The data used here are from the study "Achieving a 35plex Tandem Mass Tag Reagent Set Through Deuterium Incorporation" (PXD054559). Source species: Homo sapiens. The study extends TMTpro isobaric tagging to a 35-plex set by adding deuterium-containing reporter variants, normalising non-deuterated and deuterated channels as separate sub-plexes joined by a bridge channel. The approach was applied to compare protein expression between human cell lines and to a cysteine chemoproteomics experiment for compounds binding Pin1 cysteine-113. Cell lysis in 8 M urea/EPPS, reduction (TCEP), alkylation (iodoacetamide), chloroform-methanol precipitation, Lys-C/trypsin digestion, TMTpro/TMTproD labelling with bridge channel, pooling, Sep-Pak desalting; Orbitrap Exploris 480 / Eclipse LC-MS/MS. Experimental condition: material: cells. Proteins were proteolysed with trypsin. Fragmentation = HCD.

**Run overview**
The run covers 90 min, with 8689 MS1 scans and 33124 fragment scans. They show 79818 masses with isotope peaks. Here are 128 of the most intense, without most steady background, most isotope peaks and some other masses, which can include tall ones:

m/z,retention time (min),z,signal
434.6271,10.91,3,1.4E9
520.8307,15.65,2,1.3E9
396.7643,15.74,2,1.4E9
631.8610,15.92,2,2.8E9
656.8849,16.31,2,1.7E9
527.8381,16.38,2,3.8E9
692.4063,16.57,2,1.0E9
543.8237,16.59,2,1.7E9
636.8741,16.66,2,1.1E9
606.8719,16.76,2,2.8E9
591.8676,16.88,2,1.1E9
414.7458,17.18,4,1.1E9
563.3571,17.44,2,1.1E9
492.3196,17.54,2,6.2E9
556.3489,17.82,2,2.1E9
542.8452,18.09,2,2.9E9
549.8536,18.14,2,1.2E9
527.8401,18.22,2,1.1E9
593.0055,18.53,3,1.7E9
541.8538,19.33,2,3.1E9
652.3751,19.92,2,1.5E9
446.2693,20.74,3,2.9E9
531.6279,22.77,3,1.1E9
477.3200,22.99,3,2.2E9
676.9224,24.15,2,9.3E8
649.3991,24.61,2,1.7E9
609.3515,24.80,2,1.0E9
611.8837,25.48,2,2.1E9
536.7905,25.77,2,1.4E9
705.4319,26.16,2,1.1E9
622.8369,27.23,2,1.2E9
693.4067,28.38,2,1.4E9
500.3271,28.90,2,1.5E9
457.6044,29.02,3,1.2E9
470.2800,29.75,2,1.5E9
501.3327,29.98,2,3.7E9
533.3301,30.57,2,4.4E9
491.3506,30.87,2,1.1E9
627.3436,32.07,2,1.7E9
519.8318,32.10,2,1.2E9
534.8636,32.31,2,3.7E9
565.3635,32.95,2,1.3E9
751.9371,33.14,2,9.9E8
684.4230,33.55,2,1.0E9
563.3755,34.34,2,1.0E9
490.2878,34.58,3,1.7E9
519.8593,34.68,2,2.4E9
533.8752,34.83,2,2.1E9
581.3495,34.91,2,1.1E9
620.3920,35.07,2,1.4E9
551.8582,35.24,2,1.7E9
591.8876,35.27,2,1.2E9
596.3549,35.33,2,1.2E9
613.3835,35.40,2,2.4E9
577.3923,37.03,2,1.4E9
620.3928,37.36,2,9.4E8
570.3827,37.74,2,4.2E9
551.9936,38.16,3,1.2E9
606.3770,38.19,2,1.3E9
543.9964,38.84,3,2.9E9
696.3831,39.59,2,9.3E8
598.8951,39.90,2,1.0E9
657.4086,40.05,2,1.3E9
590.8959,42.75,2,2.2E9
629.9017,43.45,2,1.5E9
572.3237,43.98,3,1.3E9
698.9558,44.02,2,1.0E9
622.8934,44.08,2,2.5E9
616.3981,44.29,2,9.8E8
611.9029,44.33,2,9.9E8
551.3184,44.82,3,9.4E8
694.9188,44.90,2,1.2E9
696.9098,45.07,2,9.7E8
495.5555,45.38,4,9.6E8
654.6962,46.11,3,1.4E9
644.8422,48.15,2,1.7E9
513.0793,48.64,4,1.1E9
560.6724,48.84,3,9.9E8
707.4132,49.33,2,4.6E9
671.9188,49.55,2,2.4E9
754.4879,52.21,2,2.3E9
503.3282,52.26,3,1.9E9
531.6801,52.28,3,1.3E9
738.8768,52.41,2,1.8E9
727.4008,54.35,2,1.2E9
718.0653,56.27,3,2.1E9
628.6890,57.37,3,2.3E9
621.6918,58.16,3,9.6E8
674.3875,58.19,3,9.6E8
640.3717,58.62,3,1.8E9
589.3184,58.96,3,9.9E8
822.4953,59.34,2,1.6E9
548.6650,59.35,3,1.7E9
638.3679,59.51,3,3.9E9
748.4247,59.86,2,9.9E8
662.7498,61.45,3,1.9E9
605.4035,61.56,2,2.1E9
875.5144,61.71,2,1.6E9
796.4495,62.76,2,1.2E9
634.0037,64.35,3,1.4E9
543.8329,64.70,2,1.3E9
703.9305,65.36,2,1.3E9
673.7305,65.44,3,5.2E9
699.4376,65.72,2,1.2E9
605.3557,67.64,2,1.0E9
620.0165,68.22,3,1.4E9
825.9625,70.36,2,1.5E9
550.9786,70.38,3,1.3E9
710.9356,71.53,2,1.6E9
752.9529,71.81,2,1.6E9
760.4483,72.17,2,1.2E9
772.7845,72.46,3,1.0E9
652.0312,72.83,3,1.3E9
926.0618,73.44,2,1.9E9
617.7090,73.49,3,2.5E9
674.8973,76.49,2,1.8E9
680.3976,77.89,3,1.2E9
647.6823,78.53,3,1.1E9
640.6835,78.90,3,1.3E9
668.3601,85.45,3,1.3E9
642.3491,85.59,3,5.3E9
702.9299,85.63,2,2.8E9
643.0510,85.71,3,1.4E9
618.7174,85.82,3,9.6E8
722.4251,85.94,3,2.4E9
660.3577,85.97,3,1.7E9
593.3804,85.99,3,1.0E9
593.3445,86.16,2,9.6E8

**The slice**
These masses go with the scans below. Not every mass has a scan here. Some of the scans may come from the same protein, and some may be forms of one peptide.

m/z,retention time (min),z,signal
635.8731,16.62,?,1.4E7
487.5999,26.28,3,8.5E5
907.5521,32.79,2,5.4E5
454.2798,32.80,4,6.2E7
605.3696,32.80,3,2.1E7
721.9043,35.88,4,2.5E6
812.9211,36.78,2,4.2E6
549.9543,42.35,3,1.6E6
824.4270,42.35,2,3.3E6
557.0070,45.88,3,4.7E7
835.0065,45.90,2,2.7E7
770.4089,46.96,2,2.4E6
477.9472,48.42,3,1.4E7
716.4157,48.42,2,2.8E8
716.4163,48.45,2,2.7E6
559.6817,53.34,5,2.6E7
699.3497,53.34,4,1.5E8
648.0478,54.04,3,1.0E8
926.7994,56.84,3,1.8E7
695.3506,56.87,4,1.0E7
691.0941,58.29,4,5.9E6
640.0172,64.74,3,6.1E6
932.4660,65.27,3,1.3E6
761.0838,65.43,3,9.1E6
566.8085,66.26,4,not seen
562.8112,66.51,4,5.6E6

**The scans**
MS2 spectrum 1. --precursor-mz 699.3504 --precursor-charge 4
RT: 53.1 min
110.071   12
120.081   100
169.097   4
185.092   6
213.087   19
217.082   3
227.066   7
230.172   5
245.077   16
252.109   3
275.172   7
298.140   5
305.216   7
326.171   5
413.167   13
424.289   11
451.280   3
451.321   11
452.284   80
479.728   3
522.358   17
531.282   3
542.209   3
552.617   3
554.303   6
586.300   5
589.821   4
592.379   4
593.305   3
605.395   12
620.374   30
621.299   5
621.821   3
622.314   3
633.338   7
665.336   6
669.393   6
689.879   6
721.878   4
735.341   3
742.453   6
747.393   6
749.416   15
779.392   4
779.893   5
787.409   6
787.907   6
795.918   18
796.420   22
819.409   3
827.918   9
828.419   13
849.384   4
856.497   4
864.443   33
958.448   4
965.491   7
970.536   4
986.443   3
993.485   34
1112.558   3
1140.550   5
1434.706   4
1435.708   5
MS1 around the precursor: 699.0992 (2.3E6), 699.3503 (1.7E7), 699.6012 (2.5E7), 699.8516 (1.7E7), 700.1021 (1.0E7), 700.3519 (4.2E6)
Fragment ions: 110.071 [imm. H], 120.081 [imm. F], 169.097 [internal PA], 185.092 [internal PD-CO], 213.087 [internal PD], 217.082 [internal ED-CO], 227.066 [internal ED-H2O], 245.077 [internal ED], 252.109 [internal HN], 298.140 [internal PAE], 305.216 [whole tag], 326.171 [internal PDL], 413.167 [internal PAED], 424.289 [a1], 451.321 [y1], 452.284 [b1], 522.358 [y2], 542.209 [internal PAEDE], 554.303 [y7-CH4SO++], 586.300 [y7++], 589.821 [y8-CH4SO++], 592.379 [a3], 605.395 [y3-CH4SO], 620.374 [b3], 621.299 [internal PDLSAH], 621.821 [y8++], 633.338 [y9-CH4SO++], 665.336 [y9++], 669.393 [y3], 689.879 [y10-CH4SO++], 721.878 [y10++], 742.453 [y4-CH4SO], 747.393 [y11-CH4SO++], 749.416 [b4], 779.392 [y11++], 779.893 [y11++ 13C], 795.918 [y12-CH4SO++], 796.420 [y12-CH4SO++ 13C], 819.409 [y12-NH3++], 827.918 [y12++], 828.419 [y12++ 13C], 856.497 [y5-CH4SO], 864.443 [b5], 965.491 [a6], 970.536 [y6-CH4SO], 993.485 [b6], 1112.558 [a7], 1140.550 [b7]
Ranking: {"[+304.2071]-FPAEDEFPDLSAHNNHM[+15.9949]AK[+304.2071]": 0.99}
From: Creatine kinase B-type (CKB, P12277)

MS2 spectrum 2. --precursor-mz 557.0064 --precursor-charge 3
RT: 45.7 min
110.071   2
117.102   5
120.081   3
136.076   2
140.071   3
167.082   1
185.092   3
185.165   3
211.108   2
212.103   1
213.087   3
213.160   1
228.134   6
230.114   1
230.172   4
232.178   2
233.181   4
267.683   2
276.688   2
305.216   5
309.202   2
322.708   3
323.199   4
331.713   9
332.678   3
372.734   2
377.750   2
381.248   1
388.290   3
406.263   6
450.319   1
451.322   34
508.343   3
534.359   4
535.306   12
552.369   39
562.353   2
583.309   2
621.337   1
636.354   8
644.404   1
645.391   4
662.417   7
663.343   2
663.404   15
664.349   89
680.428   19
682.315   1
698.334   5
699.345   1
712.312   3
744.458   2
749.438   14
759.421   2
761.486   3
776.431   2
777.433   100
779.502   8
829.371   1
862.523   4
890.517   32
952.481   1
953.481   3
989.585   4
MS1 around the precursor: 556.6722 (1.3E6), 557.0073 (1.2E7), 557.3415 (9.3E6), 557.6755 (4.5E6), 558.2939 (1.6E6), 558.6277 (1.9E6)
Fragment ions: 185.165 [internal IV-CO], 212.103 [internal QT-H2O], 213.160 [internal IV], 228.134 [internal VQ], 230.114 [internal QT], 267.683 [y2-H2O++], 276.688 [y2++], 305.216 [whole tag], 331.713 [y3-H2O++], 381.248 [y4-H2O++], 406.263 [b1], 451.322 [y1], 534.359 [y2-H2O], 535.306 [b2], 552.369 [y2], 636.354 [a3], 662.417 [y3-H2O], 663.404 [y3-NH3], 664.349 [b3], 680.428 [y3], 749.438 [a4], 759.421 [b4-H2O], 761.486 [y4-H2O], 777.433 [b4], 779.502 [y4], 862.523 [a5], 890.517 [b5], 989.585 [b6]
Ranking: {"[+304.2071]-TEELIVQTK[+304.2071]": 0.99}
From: Neurolysin, mitochondrial (NLN, Q9BYT8)

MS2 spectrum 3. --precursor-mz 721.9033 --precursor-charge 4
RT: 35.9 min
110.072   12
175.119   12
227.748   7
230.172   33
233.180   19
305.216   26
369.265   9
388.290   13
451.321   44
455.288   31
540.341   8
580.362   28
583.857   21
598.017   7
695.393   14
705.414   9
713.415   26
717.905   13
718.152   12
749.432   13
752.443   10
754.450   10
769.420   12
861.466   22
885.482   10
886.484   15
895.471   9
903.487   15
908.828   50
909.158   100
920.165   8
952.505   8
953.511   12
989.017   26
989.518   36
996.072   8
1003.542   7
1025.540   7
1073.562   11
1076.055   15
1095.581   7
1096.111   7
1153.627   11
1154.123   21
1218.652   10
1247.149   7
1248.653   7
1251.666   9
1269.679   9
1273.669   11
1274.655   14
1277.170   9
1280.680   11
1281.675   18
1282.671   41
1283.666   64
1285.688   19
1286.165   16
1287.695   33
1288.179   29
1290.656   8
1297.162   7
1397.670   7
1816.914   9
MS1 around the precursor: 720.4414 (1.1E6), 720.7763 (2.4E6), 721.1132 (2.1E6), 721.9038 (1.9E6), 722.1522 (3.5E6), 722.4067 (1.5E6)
Fragment ions: 305.216 [whole tag], 369.265 [b1++], 451.321 [y1], 455.288 [b3++], 540.341 [b5++], 580.362 [y2], 583.857 [b6++], 695.393 [y3], 895.471 [y5]
Ranking: {"[+304.2071]-K[+304.2071]GDGISPLREEAAGAEDEK[+304.2071]": 0.99}
From: Calmodulin-regulated spectrin-associated protein 2 (CAMSAP2, Q08AD1)

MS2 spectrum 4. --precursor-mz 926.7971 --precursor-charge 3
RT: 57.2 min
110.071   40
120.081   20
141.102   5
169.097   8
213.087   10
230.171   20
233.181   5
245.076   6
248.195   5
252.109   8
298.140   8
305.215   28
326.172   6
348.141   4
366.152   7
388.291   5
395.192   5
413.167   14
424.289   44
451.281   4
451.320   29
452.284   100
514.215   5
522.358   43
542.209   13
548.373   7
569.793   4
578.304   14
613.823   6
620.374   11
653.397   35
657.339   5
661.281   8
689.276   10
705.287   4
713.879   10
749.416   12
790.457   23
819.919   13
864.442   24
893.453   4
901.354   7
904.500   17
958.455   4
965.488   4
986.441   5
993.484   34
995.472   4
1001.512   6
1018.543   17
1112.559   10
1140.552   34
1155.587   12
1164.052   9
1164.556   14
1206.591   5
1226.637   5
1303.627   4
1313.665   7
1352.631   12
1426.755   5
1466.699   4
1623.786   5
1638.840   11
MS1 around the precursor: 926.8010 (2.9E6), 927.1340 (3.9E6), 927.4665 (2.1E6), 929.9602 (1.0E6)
Against scan 1, the neutral mass is about 16.00 Da lighter. The peaks in common include scan 1's b1, b3, b4, b5, b6, b7, y1 and y2. Shifted by that mass, divided by the ion's charge: scan 1's y3 to 653.397, y7++ to 578.304, y8++ to 613.823, y9++ to 657.339, y10++ to 713.879.
Fragment ions: 110.071 [imm. H], 120.081 [imm. F], 141.102 [internal PA-CO], 169.097 [internal PA], 213.087 [internal PD], 245.076 [internal ED], 252.109 [internal HN], 298.140 [internal PAE], 305.215 [whole tag], 326.172 [internal PDL], 366.152 [internal HNN], 413.167 [internal PAED], 424.289 [a1], 451.320 [y1], 452.284 [b1], 522.358 [y2], 542.209 [internal PAEDE], 569.793 [y7-NH3++], 578.304 [y7++], 613.823 [y8++], 620.374 [b3], 653.397 [y3], 657.339 [y9++], 689.276 [internal PAEDEF], 713.879 [y10++], 749.416 [b4], 790.457 [y4], 819.919 [y12++], 864.442 [b5], 893.453 [y13++], 904.500 [y5], 965.488 [a6], 993.484 [b6], 1001.512 [y6-NH3], 1018.543 [y6], 1112.559 [a7], 1140.552 [b7], 1164.052 [y18++], 1164.556 [y18++ 13C], 1226.637 [y8], 1313.665 [y9], 1352.631 [b9], 1426.755 [y10], 1623.786 [b12], 1638.840 [y12]
Ranking: {"[+304.2071]-FPAEDEFPDLSAHNNHMAK[+304.2071]": 0.99}
From: Creatine kinase B-type (CKB, P12277)

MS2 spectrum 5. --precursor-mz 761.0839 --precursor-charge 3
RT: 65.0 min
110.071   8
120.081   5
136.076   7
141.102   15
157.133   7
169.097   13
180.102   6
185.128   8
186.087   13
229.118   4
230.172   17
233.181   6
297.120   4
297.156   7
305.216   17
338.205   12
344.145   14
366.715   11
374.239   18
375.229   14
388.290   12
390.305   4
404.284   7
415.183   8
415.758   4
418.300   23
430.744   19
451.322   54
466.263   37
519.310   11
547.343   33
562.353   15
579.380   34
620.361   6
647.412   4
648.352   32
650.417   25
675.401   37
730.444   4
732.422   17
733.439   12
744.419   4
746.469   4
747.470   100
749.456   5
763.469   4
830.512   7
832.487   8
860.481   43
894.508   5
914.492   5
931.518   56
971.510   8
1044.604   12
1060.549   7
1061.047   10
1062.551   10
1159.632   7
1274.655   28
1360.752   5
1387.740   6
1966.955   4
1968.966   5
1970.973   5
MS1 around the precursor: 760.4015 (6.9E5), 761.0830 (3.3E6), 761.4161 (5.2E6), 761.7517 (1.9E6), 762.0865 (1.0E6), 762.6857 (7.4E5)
Fragment ions: 141.102 [internal PA-CO], 157.133 [internal AI-CO], 169.097 [internal PA], 185.128 [internal AI], 186.087 [internal QG], 229.118 [internal ID], 297.156 [internal PAQ], 305.216 [whole tag], 344.145 [internal IDD], 374.239 [y4++], 390.305 [a1], 415.183 [internal AIDD], 418.300 [b1], 451.322 [y1], 547.343 [b2], 562.353 [y2-NH3], 579.380 [y2], 647.412 [a3], 650.417 [y3], 675.401 [b3], 730.444 [y4-NH3], 732.422 [b4], 747.470 [y4], 830.512 [y5-CH4SO], 832.487 [a5], 860.481 [b5], 894.508 [y5], 914.492 [b6-NH3], 931.518 [b6], 1044.604 [b7], 1159.632 [b8], 1274.655 [b9], 1387.740 [b10]
Ranking: {"[+304.2071]-LEQGQAIDDLM[+15.9949]PAQK[+304.2071]": 0.99}
From: Creatine kinase B-type (CKB, P12277)

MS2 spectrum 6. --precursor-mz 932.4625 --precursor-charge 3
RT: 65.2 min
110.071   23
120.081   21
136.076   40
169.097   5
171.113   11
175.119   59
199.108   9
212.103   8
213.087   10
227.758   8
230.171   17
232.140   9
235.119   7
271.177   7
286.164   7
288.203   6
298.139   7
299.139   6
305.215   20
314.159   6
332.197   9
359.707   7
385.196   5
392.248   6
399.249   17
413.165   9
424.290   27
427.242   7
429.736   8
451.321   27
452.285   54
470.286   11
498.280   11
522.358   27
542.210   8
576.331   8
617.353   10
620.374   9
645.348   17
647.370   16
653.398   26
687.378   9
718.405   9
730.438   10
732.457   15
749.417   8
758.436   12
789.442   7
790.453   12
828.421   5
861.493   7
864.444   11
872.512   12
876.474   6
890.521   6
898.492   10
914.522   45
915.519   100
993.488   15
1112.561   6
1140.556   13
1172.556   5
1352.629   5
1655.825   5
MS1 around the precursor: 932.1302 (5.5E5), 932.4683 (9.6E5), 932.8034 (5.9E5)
Compared with scan 1, this peptide measures about 0.99 Da heavier. The peaks in common include scan 1's b1, b3, b4, b5, b6, b7, y1 and y2. Moved by the same mass, divided by the ion's charge: that scan's y12++ to 828.421.
Fragment ions: 110.071 [imm. H], 120.081 [imm. F], 298.139 [internal PAE], 305.215 [whole tag], 413.165 [internal PAED], 424.290 [a1], 451.321 [y1], 452.285 [b1], 522.358 [y2], 542.210 [internal PAEDE], 620.374 [b3], 653.398 [y3], 749.417 [b4], 790.453 [y4], 828.421 [y12++], 864.444 [b5], 993.488 [b6], 1112.561 [a7], 1140.556 [b7], 1172.556 [y18++], 1352.629 [b9], 1655.825 [y12]
Ranking: {"[+304.2071]-FPAEDEFPDLSAH[+15.9949]N[+0.9840]NHMAK[+304.2071]": 0.70, "[+304.2071]-FPAEDEFPDLSAHN[+0.9840]NH[+15.9949]MAK[+304.2071]": 0.05, "[+304.2071]-FPAEDEFPDLSAHN[+0.9840]NHM[+15.9949]AK[+304.2071]": 0.05, "[+304.2071]-FPAEDEFPDLSAHNN[+0.9840]HM[+15.9949]AK[+304.2071]": 0.05}
From: Creatine kinase B-type (CKB, P12277)

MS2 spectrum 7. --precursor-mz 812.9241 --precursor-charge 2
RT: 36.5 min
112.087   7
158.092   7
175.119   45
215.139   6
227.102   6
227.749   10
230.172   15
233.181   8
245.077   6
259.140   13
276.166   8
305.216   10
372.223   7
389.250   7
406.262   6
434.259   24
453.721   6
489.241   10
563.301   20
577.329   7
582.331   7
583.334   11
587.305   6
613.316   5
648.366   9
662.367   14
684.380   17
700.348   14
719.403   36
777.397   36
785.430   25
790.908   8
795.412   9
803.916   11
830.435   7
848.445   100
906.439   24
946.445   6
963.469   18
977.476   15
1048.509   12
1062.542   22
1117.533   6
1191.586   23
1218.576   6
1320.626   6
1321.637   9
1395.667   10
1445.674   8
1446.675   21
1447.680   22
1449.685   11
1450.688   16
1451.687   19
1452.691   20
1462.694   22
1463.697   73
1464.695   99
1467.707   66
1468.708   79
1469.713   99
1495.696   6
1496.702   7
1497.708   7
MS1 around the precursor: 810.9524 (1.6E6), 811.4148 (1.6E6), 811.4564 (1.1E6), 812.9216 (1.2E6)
Fragment ions: 112.087 [imm. R-NH3], 158.092 [y1-NH3], 175.119 [y1], 259.140 [y2-NH3], 276.166 [y2], 305.216 [whole tag], 372.223 [y3-NH3], 389.250 [y3], 406.262 [a1], 434.259 [b1], 563.301 [b2], 577.329 [y5], 648.366 [y6], 662.367 [b3], 719.403 [y7], 777.397 [b4], 803.916 [precursor-H2O++], 830.435 [y8-H2O], 848.445 [y8], 906.439 [b5], 946.445 [y9-NH3], 963.469 [y9], 977.476 [b6], 1048.509 [b7], 1062.542 [y10], 1117.533 [b8-H2O], 1191.586 [y11], 1218.576 [b9-H2O]
Ranking: {"[+304.2071]-EEVDEAASTLTR": 0.99}
From: F-box only protein 4 (FBXO4, Q9UKT5)

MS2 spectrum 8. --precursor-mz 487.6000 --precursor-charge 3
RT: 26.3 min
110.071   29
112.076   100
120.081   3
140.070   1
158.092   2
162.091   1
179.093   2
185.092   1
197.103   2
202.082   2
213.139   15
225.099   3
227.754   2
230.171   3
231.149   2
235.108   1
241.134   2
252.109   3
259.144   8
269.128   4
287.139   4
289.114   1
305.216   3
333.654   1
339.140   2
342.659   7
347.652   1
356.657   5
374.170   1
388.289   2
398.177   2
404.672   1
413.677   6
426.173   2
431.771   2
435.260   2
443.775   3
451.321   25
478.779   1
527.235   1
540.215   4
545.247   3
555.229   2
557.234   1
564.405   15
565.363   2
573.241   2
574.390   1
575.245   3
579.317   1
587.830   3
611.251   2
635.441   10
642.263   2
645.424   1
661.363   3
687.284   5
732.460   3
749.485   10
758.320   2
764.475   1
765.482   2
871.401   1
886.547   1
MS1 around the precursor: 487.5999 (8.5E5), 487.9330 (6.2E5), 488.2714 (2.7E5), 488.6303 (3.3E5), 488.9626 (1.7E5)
Fragment ions: 110.071 [imm. H], 112.076 [a1], 120.081 [imm. F], 140.070 [b1], 197.103 [internal SH-CO], 202.082 [internal SN], 225.099 [internal SH], 235.108 [internal FS], 252.109 [internal HN], 259.144 [a2], 269.128 [b2-H2O], 287.139 [b2], 289.114 [internal SNS], 305.216 [whole tag], 339.140 [internal NSH], 347.652 [b6-H2O++], 356.657 [b6++], 374.170 [b3], 404.672 [b7-H2O++], 413.677 [b7++], 426.173 [internal SNSH], 435.260 [y5-NH3++], 443.775 [y5++], 451.321 [y1], 478.779 [y6-NH3++], 557.234 [b5-H2O], 564.405 [y2], 575.245 [b5], 579.317 [y8-NH3++], 587.830 [y8++], 635.441 [y3], 661.363 [y9++], 732.460 [y4-NH3], 749.485 [y4], 886.547 [y5]
Ranking: {"[+42.0106]-PFSNSHNALK[+304.2071]": 0.99}
From: Creatine kinase B-type (CKB, P12277)

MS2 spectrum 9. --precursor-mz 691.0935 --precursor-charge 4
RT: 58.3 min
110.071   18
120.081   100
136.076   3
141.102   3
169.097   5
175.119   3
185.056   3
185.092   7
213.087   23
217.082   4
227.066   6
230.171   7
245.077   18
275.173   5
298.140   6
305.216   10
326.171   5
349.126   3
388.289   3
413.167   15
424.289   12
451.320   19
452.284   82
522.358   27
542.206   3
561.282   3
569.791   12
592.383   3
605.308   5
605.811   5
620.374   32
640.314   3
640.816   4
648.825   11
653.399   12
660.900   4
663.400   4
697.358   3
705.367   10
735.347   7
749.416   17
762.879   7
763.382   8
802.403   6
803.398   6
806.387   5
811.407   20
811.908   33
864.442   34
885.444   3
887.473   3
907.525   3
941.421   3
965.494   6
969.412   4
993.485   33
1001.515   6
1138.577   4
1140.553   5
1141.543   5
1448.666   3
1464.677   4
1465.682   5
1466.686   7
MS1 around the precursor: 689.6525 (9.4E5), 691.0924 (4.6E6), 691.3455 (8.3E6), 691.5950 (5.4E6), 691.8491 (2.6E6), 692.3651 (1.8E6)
Compared with scan 4, this peptide measures about 17.02 Da lighter. The peaks in common include scan 4's b3, b4, b5, b6, b7, y1, y2 and y3. Moved by the same mass, divided by the ion's charge: scan 4's y5 to 887.473, y6 to 1001.515, y7++ to 569.791, y8++ to 605.308, y9++ to 648.825.
Fragment ions: 110.071 [imm. H], 120.081 [imm. F], 141.102 [internal PA-CO], 169.097 [internal PA], 185.092 [internal PD-CO], 213.087 [internal PD], 217.082 [internal ED-CO], 227.066 [internal ED-H2O], 245.077 [internal ED], 298.140 [internal PAE], 305.216 [whole tag], 326.171 [internal PDL], 349.126 [internal HNN[-17.0265]], 413.167 [internal PAED], 424.289 [a1], 451.320 [y1], 452.284 [b1], 522.358 [y2], 542.206 [internal PAEDE], 561.282 [y7-NH3++], 569.791 [y7++], 592.383 [a3], 605.308 [y8++], 605.811 [y8++ 13C], 620.374 [b3], 640.314 [y9-NH3++], 640.816 [y9-NH3++ 13C], 648.825 [y9++], 653.399 [y3], 705.367 [y10++], 749.416 [b4], 762.879 [y11++], 763.382 [y11++ 13C], 802.403 [y12-H2O++], 811.407 [y12++], 811.908 [y12++ 13C], 864.442 [b5], 887.473 [y5], 965.494 [a6], 993.485 [b6], 1001.515 [y6], 1138.577 [y7], 1140.553 [b7]
Ranking: {"[+304.2071]-FPAEDEFPDLSAHNN[-17.0265]HMAK[+304.2071]": 0.55, "[+304.2071]-FPAEDEFPDLSAHN[-17.0265]NHMAK[+304.2071]": 0.20}
From: Creatine kinase B-type (CKB, P12277), if the peptide is right

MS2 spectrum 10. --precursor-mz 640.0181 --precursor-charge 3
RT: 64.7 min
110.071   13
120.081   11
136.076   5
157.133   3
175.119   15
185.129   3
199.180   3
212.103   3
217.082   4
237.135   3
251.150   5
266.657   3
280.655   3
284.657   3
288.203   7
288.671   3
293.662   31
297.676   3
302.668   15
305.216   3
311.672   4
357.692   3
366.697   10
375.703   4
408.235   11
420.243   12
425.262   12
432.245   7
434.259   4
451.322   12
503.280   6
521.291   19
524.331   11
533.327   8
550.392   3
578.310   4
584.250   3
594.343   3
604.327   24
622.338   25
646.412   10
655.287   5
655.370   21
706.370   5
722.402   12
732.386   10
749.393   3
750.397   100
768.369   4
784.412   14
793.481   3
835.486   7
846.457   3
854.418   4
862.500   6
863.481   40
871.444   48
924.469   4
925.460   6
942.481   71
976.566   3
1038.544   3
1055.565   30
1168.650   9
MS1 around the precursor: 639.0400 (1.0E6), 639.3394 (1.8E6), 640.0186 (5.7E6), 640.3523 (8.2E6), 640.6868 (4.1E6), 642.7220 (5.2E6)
Fragment ions: 110.071 [imm. H], 157.133 [internal LA-CO], 175.119 [y1], 185.129 [internal LA], 217.082 [internal SE], 237.135 [internal VH], 251.150 [internal HL], 288.203 [y2], 305.216 [whole tag], 408.235 [y3-NH3], 420.243 [b1], 425.262 [y3], 503.280 [b2-H2O], 521.291 [b2], 524.331 [y4], 594.343 [a3], 604.327 [b3-H2O], 622.338 [b3], 655.370 [y5], 722.402 [a4], 732.386 [b4-H2O], 750.397 [b4], 784.412 [y6], 835.486 [a5], 846.457 [b5-NH3], 854.418 [y7-NH3], 863.481 [b5], 871.444 [y7], 924.469 [y8-H2O], 925.460 [y8-NH3], 942.481 [y8], 976.566 [b6], 1038.544 [y9-NH3], 1055.565 [y9], 1168.650 [y10]
Ranking: {"[+304.2071]-DTTQLLASEMVHLR": 0.99}
From: Calmodulin-regulated spectrin-associated protein 2 (CAMSAP2, Q08AD1)

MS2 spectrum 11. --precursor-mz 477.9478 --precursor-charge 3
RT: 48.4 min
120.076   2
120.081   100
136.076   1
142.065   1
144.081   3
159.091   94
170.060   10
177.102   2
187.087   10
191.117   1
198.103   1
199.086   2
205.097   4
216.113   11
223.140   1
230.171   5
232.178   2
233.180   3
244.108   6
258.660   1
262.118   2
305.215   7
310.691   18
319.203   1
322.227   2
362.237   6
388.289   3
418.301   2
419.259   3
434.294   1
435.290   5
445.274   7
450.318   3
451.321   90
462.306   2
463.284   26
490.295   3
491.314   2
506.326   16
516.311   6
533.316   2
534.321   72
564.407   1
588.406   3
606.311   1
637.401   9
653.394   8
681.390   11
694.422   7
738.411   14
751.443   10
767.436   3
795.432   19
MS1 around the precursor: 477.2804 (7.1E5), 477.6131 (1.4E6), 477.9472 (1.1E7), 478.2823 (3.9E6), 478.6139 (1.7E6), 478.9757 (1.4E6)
Fragment ions: 120.081 [imm. F], 159.091 [imm. W], 177.102 [internal FG-CO], 205.097 [internal FG], 216.113 [internal GW-CO], 244.108 [internal GW], 262.118 [internal FGG], 305.215 [whole tag], 310.691 [y2-NH3++], 319.203 [y2++], 362.237 [b1], 434.294 [y1-NH3], 435.290 [a2], 445.274 [b2-H2O], 451.321 [y1], 463.284 [b2], 506.326 [a3], 516.311 [b3-H2O], 534.321 [b3], 637.401 [y2], 653.394 [a4], 681.390 [b4], 694.422 [y3], 738.411 [b5], 751.443 [y4], 767.436 [a6], 795.432 [b6]
Ranking: {"[+304.2071]-GTAFGGWK[+304.2071]": 0.99}
From: Alcohol dehydrogenase class-3 (ADH5, P11766)

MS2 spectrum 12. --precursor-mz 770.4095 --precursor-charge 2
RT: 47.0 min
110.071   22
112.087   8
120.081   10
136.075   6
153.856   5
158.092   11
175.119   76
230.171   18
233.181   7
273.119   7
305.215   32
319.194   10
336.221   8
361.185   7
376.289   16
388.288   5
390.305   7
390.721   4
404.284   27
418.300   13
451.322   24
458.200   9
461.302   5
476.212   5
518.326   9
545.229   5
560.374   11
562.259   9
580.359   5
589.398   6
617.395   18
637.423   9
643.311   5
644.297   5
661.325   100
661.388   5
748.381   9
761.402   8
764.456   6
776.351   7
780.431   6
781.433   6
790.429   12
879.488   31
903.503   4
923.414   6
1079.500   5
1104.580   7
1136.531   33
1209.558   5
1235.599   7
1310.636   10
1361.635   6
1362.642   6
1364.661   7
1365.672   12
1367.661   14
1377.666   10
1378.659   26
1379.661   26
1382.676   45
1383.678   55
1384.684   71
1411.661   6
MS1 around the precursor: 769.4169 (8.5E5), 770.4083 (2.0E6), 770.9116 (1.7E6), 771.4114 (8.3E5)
Fragment ions: 112.087 [imm. R-NH3], 120.081 [imm. F], 158.092 [y1-NH3], 175.119 [y1], 273.119 [y2-NH3], 305.215 [whole tag], 361.185 [y3], 376.289 [a1], 404.284 [b1], 458.200 [y4-NH3], 461.302 [b2], 518.326 [b3], 545.229 [y5-NH3], 562.259 [y5], 589.398 [a4], 617.395 [b4], 643.311 [y6-H2O], 644.297 [y6-NH3], 661.325 [y6], 761.402 [precursor-H2O++], 764.456 [b5], 776.351 [y7], 879.488 [b6], 923.414 [y8], 1079.500 [y10], 1136.531 [y11], 1365.672 [b11]
Ranking: {"[+304.2071]-VGGVFDVSNADR": 0.99}
From: Creatine kinase B-type (CKB, P12277)

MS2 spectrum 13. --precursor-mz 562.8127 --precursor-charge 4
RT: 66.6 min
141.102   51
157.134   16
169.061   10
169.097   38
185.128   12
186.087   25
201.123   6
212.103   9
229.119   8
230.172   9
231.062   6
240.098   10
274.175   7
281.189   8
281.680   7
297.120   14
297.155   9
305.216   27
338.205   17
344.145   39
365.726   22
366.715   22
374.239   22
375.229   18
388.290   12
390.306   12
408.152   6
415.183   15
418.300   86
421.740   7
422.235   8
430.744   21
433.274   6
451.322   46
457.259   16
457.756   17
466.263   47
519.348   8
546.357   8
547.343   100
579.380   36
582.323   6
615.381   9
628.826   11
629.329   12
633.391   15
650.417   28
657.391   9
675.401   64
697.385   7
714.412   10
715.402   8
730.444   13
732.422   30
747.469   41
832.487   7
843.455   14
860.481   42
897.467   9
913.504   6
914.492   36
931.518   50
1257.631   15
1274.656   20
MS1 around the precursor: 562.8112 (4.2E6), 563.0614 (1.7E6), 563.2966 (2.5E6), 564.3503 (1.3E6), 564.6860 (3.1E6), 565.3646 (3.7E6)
Fragment ions: -
Ranking: unknown

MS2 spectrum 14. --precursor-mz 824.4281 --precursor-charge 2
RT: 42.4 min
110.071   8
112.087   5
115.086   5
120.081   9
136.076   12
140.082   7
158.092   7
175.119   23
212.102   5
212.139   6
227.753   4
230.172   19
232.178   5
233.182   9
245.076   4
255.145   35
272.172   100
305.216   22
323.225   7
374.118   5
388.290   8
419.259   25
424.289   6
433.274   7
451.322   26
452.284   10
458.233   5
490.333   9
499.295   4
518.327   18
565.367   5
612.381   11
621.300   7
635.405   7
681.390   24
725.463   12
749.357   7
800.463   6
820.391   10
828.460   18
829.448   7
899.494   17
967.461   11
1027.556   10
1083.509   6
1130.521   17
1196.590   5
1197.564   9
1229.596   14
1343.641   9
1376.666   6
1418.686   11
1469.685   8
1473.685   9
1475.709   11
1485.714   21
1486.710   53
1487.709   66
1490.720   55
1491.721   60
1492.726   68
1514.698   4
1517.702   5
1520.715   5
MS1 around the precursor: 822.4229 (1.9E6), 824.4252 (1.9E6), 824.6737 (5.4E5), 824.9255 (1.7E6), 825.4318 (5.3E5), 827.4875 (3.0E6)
Fragment ions: 112.087 [imm. R-NH3], 120.081 [imm. F], 136.076 [imm. Y], 158.092 [y1-NH3], 175.119 [y1], 255.145 [y2-NH3], 272.172 [y2], 305.216 [whole tag], 419.259 [b1], 458.233 [y4], 490.333 [a2], 518.327 [b2], 621.300 [y5], 681.390 [b3], 749.357 [y6], 800.463 [a4], 820.391 [y7], 828.460 [b4], 899.494 [b5], 967.461 [y8], 1027.556 [b6], 1130.521 [y9], 1229.596 [y10], 1376.666 [b9]
Ranking: {"[+304.2071]-NVYFAQYGEPR": 0.99}
From: Divergent protein kinase domain 2A (DIPK2A, Q8NDZ4)

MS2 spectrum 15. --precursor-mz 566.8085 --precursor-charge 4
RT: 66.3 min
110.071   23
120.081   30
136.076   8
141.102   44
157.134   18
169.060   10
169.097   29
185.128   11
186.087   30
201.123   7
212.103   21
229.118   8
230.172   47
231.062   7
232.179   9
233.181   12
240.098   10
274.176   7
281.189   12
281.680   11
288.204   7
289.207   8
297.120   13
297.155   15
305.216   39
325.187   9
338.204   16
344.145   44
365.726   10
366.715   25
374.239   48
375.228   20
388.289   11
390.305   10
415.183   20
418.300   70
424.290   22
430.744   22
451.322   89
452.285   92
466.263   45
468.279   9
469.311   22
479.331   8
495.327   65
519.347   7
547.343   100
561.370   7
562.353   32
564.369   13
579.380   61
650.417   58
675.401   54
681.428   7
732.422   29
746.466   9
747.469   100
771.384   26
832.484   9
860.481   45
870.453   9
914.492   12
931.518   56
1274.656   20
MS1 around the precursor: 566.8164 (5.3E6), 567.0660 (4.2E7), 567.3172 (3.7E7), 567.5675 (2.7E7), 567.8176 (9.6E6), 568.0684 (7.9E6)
Fragment ions: -
Ranking: unassigned

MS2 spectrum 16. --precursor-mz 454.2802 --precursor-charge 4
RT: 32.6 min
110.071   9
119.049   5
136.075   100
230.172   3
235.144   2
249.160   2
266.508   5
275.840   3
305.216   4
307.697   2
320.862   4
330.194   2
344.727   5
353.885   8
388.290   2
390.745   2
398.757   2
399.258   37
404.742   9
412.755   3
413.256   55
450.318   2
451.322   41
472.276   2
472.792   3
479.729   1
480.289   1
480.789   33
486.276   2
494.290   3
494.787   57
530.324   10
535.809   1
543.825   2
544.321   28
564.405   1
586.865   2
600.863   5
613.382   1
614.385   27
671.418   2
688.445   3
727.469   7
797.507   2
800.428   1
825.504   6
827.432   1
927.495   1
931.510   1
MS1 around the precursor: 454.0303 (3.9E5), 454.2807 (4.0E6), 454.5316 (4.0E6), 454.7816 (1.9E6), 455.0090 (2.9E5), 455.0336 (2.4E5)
Fragment ions: 110.071 [imm. H], 136.075 [imm. Y], 275.840 [b4+++], 305.216 [whole tag], 307.697 [y2++], 330.194 [b5+++], 344.727 [b3++], 404.742 [b4-NH3++], 413.256 [b4++], 451.322 [y1], 486.276 [b5-NH3++], 494.787 [b5++], 535.809 [b6-NH3++], 544.321 [b6++], 600.863 [b7++], 614.385 [y2], 671.418 [b3-NH3], 688.445 [b3], 727.469 [y3], 797.507 [a4], 825.504 [b4]
Ranking: {"[+304.2071]-RLNHYVLYK[+304.2071]": 0.99}
From: 26S proteasome non-ATPase regulatory subunit 3 (PSMD3, O43242)

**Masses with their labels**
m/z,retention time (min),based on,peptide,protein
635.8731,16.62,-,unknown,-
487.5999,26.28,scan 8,[+42.0106]-PFSNSHNALK[+304.2071],CKB
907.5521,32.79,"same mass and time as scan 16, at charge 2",[+304.2071]-RLNHYVLYK[+304.2071],PSMD3
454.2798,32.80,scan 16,[+304.2071]-RLNHYVLYK[+304.2071],PSMD3
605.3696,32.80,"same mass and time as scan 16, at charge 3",[+304.2071]-RLNHYVLYK[+304.2071],PSMD3
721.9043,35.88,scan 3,[+304.2071]-K[+304.2071]GDGISPLREEAAGAEDEK[+304.2071],CAMSAP2
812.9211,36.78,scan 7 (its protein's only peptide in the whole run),[+304.2071]-EEVDEAASTLTR,FBXO4 (rests on one peptide)
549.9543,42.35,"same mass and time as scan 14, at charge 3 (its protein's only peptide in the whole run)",[+304.2071]-NVYFAQYGEPR,DIPK2A (rests on one peptide)
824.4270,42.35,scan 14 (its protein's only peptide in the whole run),[+304.2071]-NVYFAQYGEPR,DIPK2A (rests on one peptide)
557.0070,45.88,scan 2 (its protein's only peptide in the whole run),[+304.2071]-TEELIVQTK[+304.2071],NLN (rests on one peptide)
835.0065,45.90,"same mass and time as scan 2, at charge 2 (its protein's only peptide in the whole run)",[+304.2071]-TEELIVQTK[+304.2071],NLN (rests on one peptide)
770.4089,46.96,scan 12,[+304.2071]-VGGVFDVSNADR,CKB
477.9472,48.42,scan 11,[+304.2071]-GTAFGGWK[+304.2071],ADH5
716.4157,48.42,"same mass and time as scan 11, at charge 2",[+304.2071]-GTAFGGWK[+304.2071],ADH5
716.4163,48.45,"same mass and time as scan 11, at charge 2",[+304.2071]-GTAFGGWK[+304.2071],ADH5
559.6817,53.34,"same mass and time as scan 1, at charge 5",[+304.2071]-FPAEDEFPDLSAHNNHM[+15.9949]AK[+304.2071],CKB
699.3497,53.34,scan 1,[+304.2071]-FPAEDEFPDLSAHNNHM[+15.9949]AK[+304.2071],CKB
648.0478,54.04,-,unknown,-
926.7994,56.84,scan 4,[+304.2071]-FPAEDEFPDLSAHNNHMAK[+304.2071],CKB
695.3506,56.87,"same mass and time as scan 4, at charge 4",[+304.2071]-FPAEDEFPDLSAHNNHMAK[+304.2071],CKB
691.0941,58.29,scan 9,[+304.2071]-FPAEDEFPDLSAHNN[-17.0265]HMAK[+304.2071] (uncertain),"CKB, if the peptide is right"
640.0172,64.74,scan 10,[+304.2071]-DTTQLLASEMVHLR,CAMSAP2
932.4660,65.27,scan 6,[+304.2071]-FPAEDEFPDLSAH[+15.9949]N[+0.9840]NHMAK[+304.2071] (site uncertain),CKB
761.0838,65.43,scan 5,[+304.2071]-LEQGQAIDDLM[+15.9949]PAQK[+304.2071],CKB
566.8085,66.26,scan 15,unknown,-
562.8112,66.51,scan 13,unknown,-

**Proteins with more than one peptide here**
- Scans 1, 4, 5, 6, 8 and 12: 4 peptides of Creatine kinase B-type (CKB, P12277). These scans cover residues 2-11, 14-32, 330-341 and 367-381 of its 381 residues. Scan 9 may belong here too.
- Scans 3 and 10: 2 peptides of Calmodulin-regulated spectrin-associated protein 2 (CAMSAP2, Q08AD1). These scans cover residues 752-765 and 805-823 of its 1489 residues.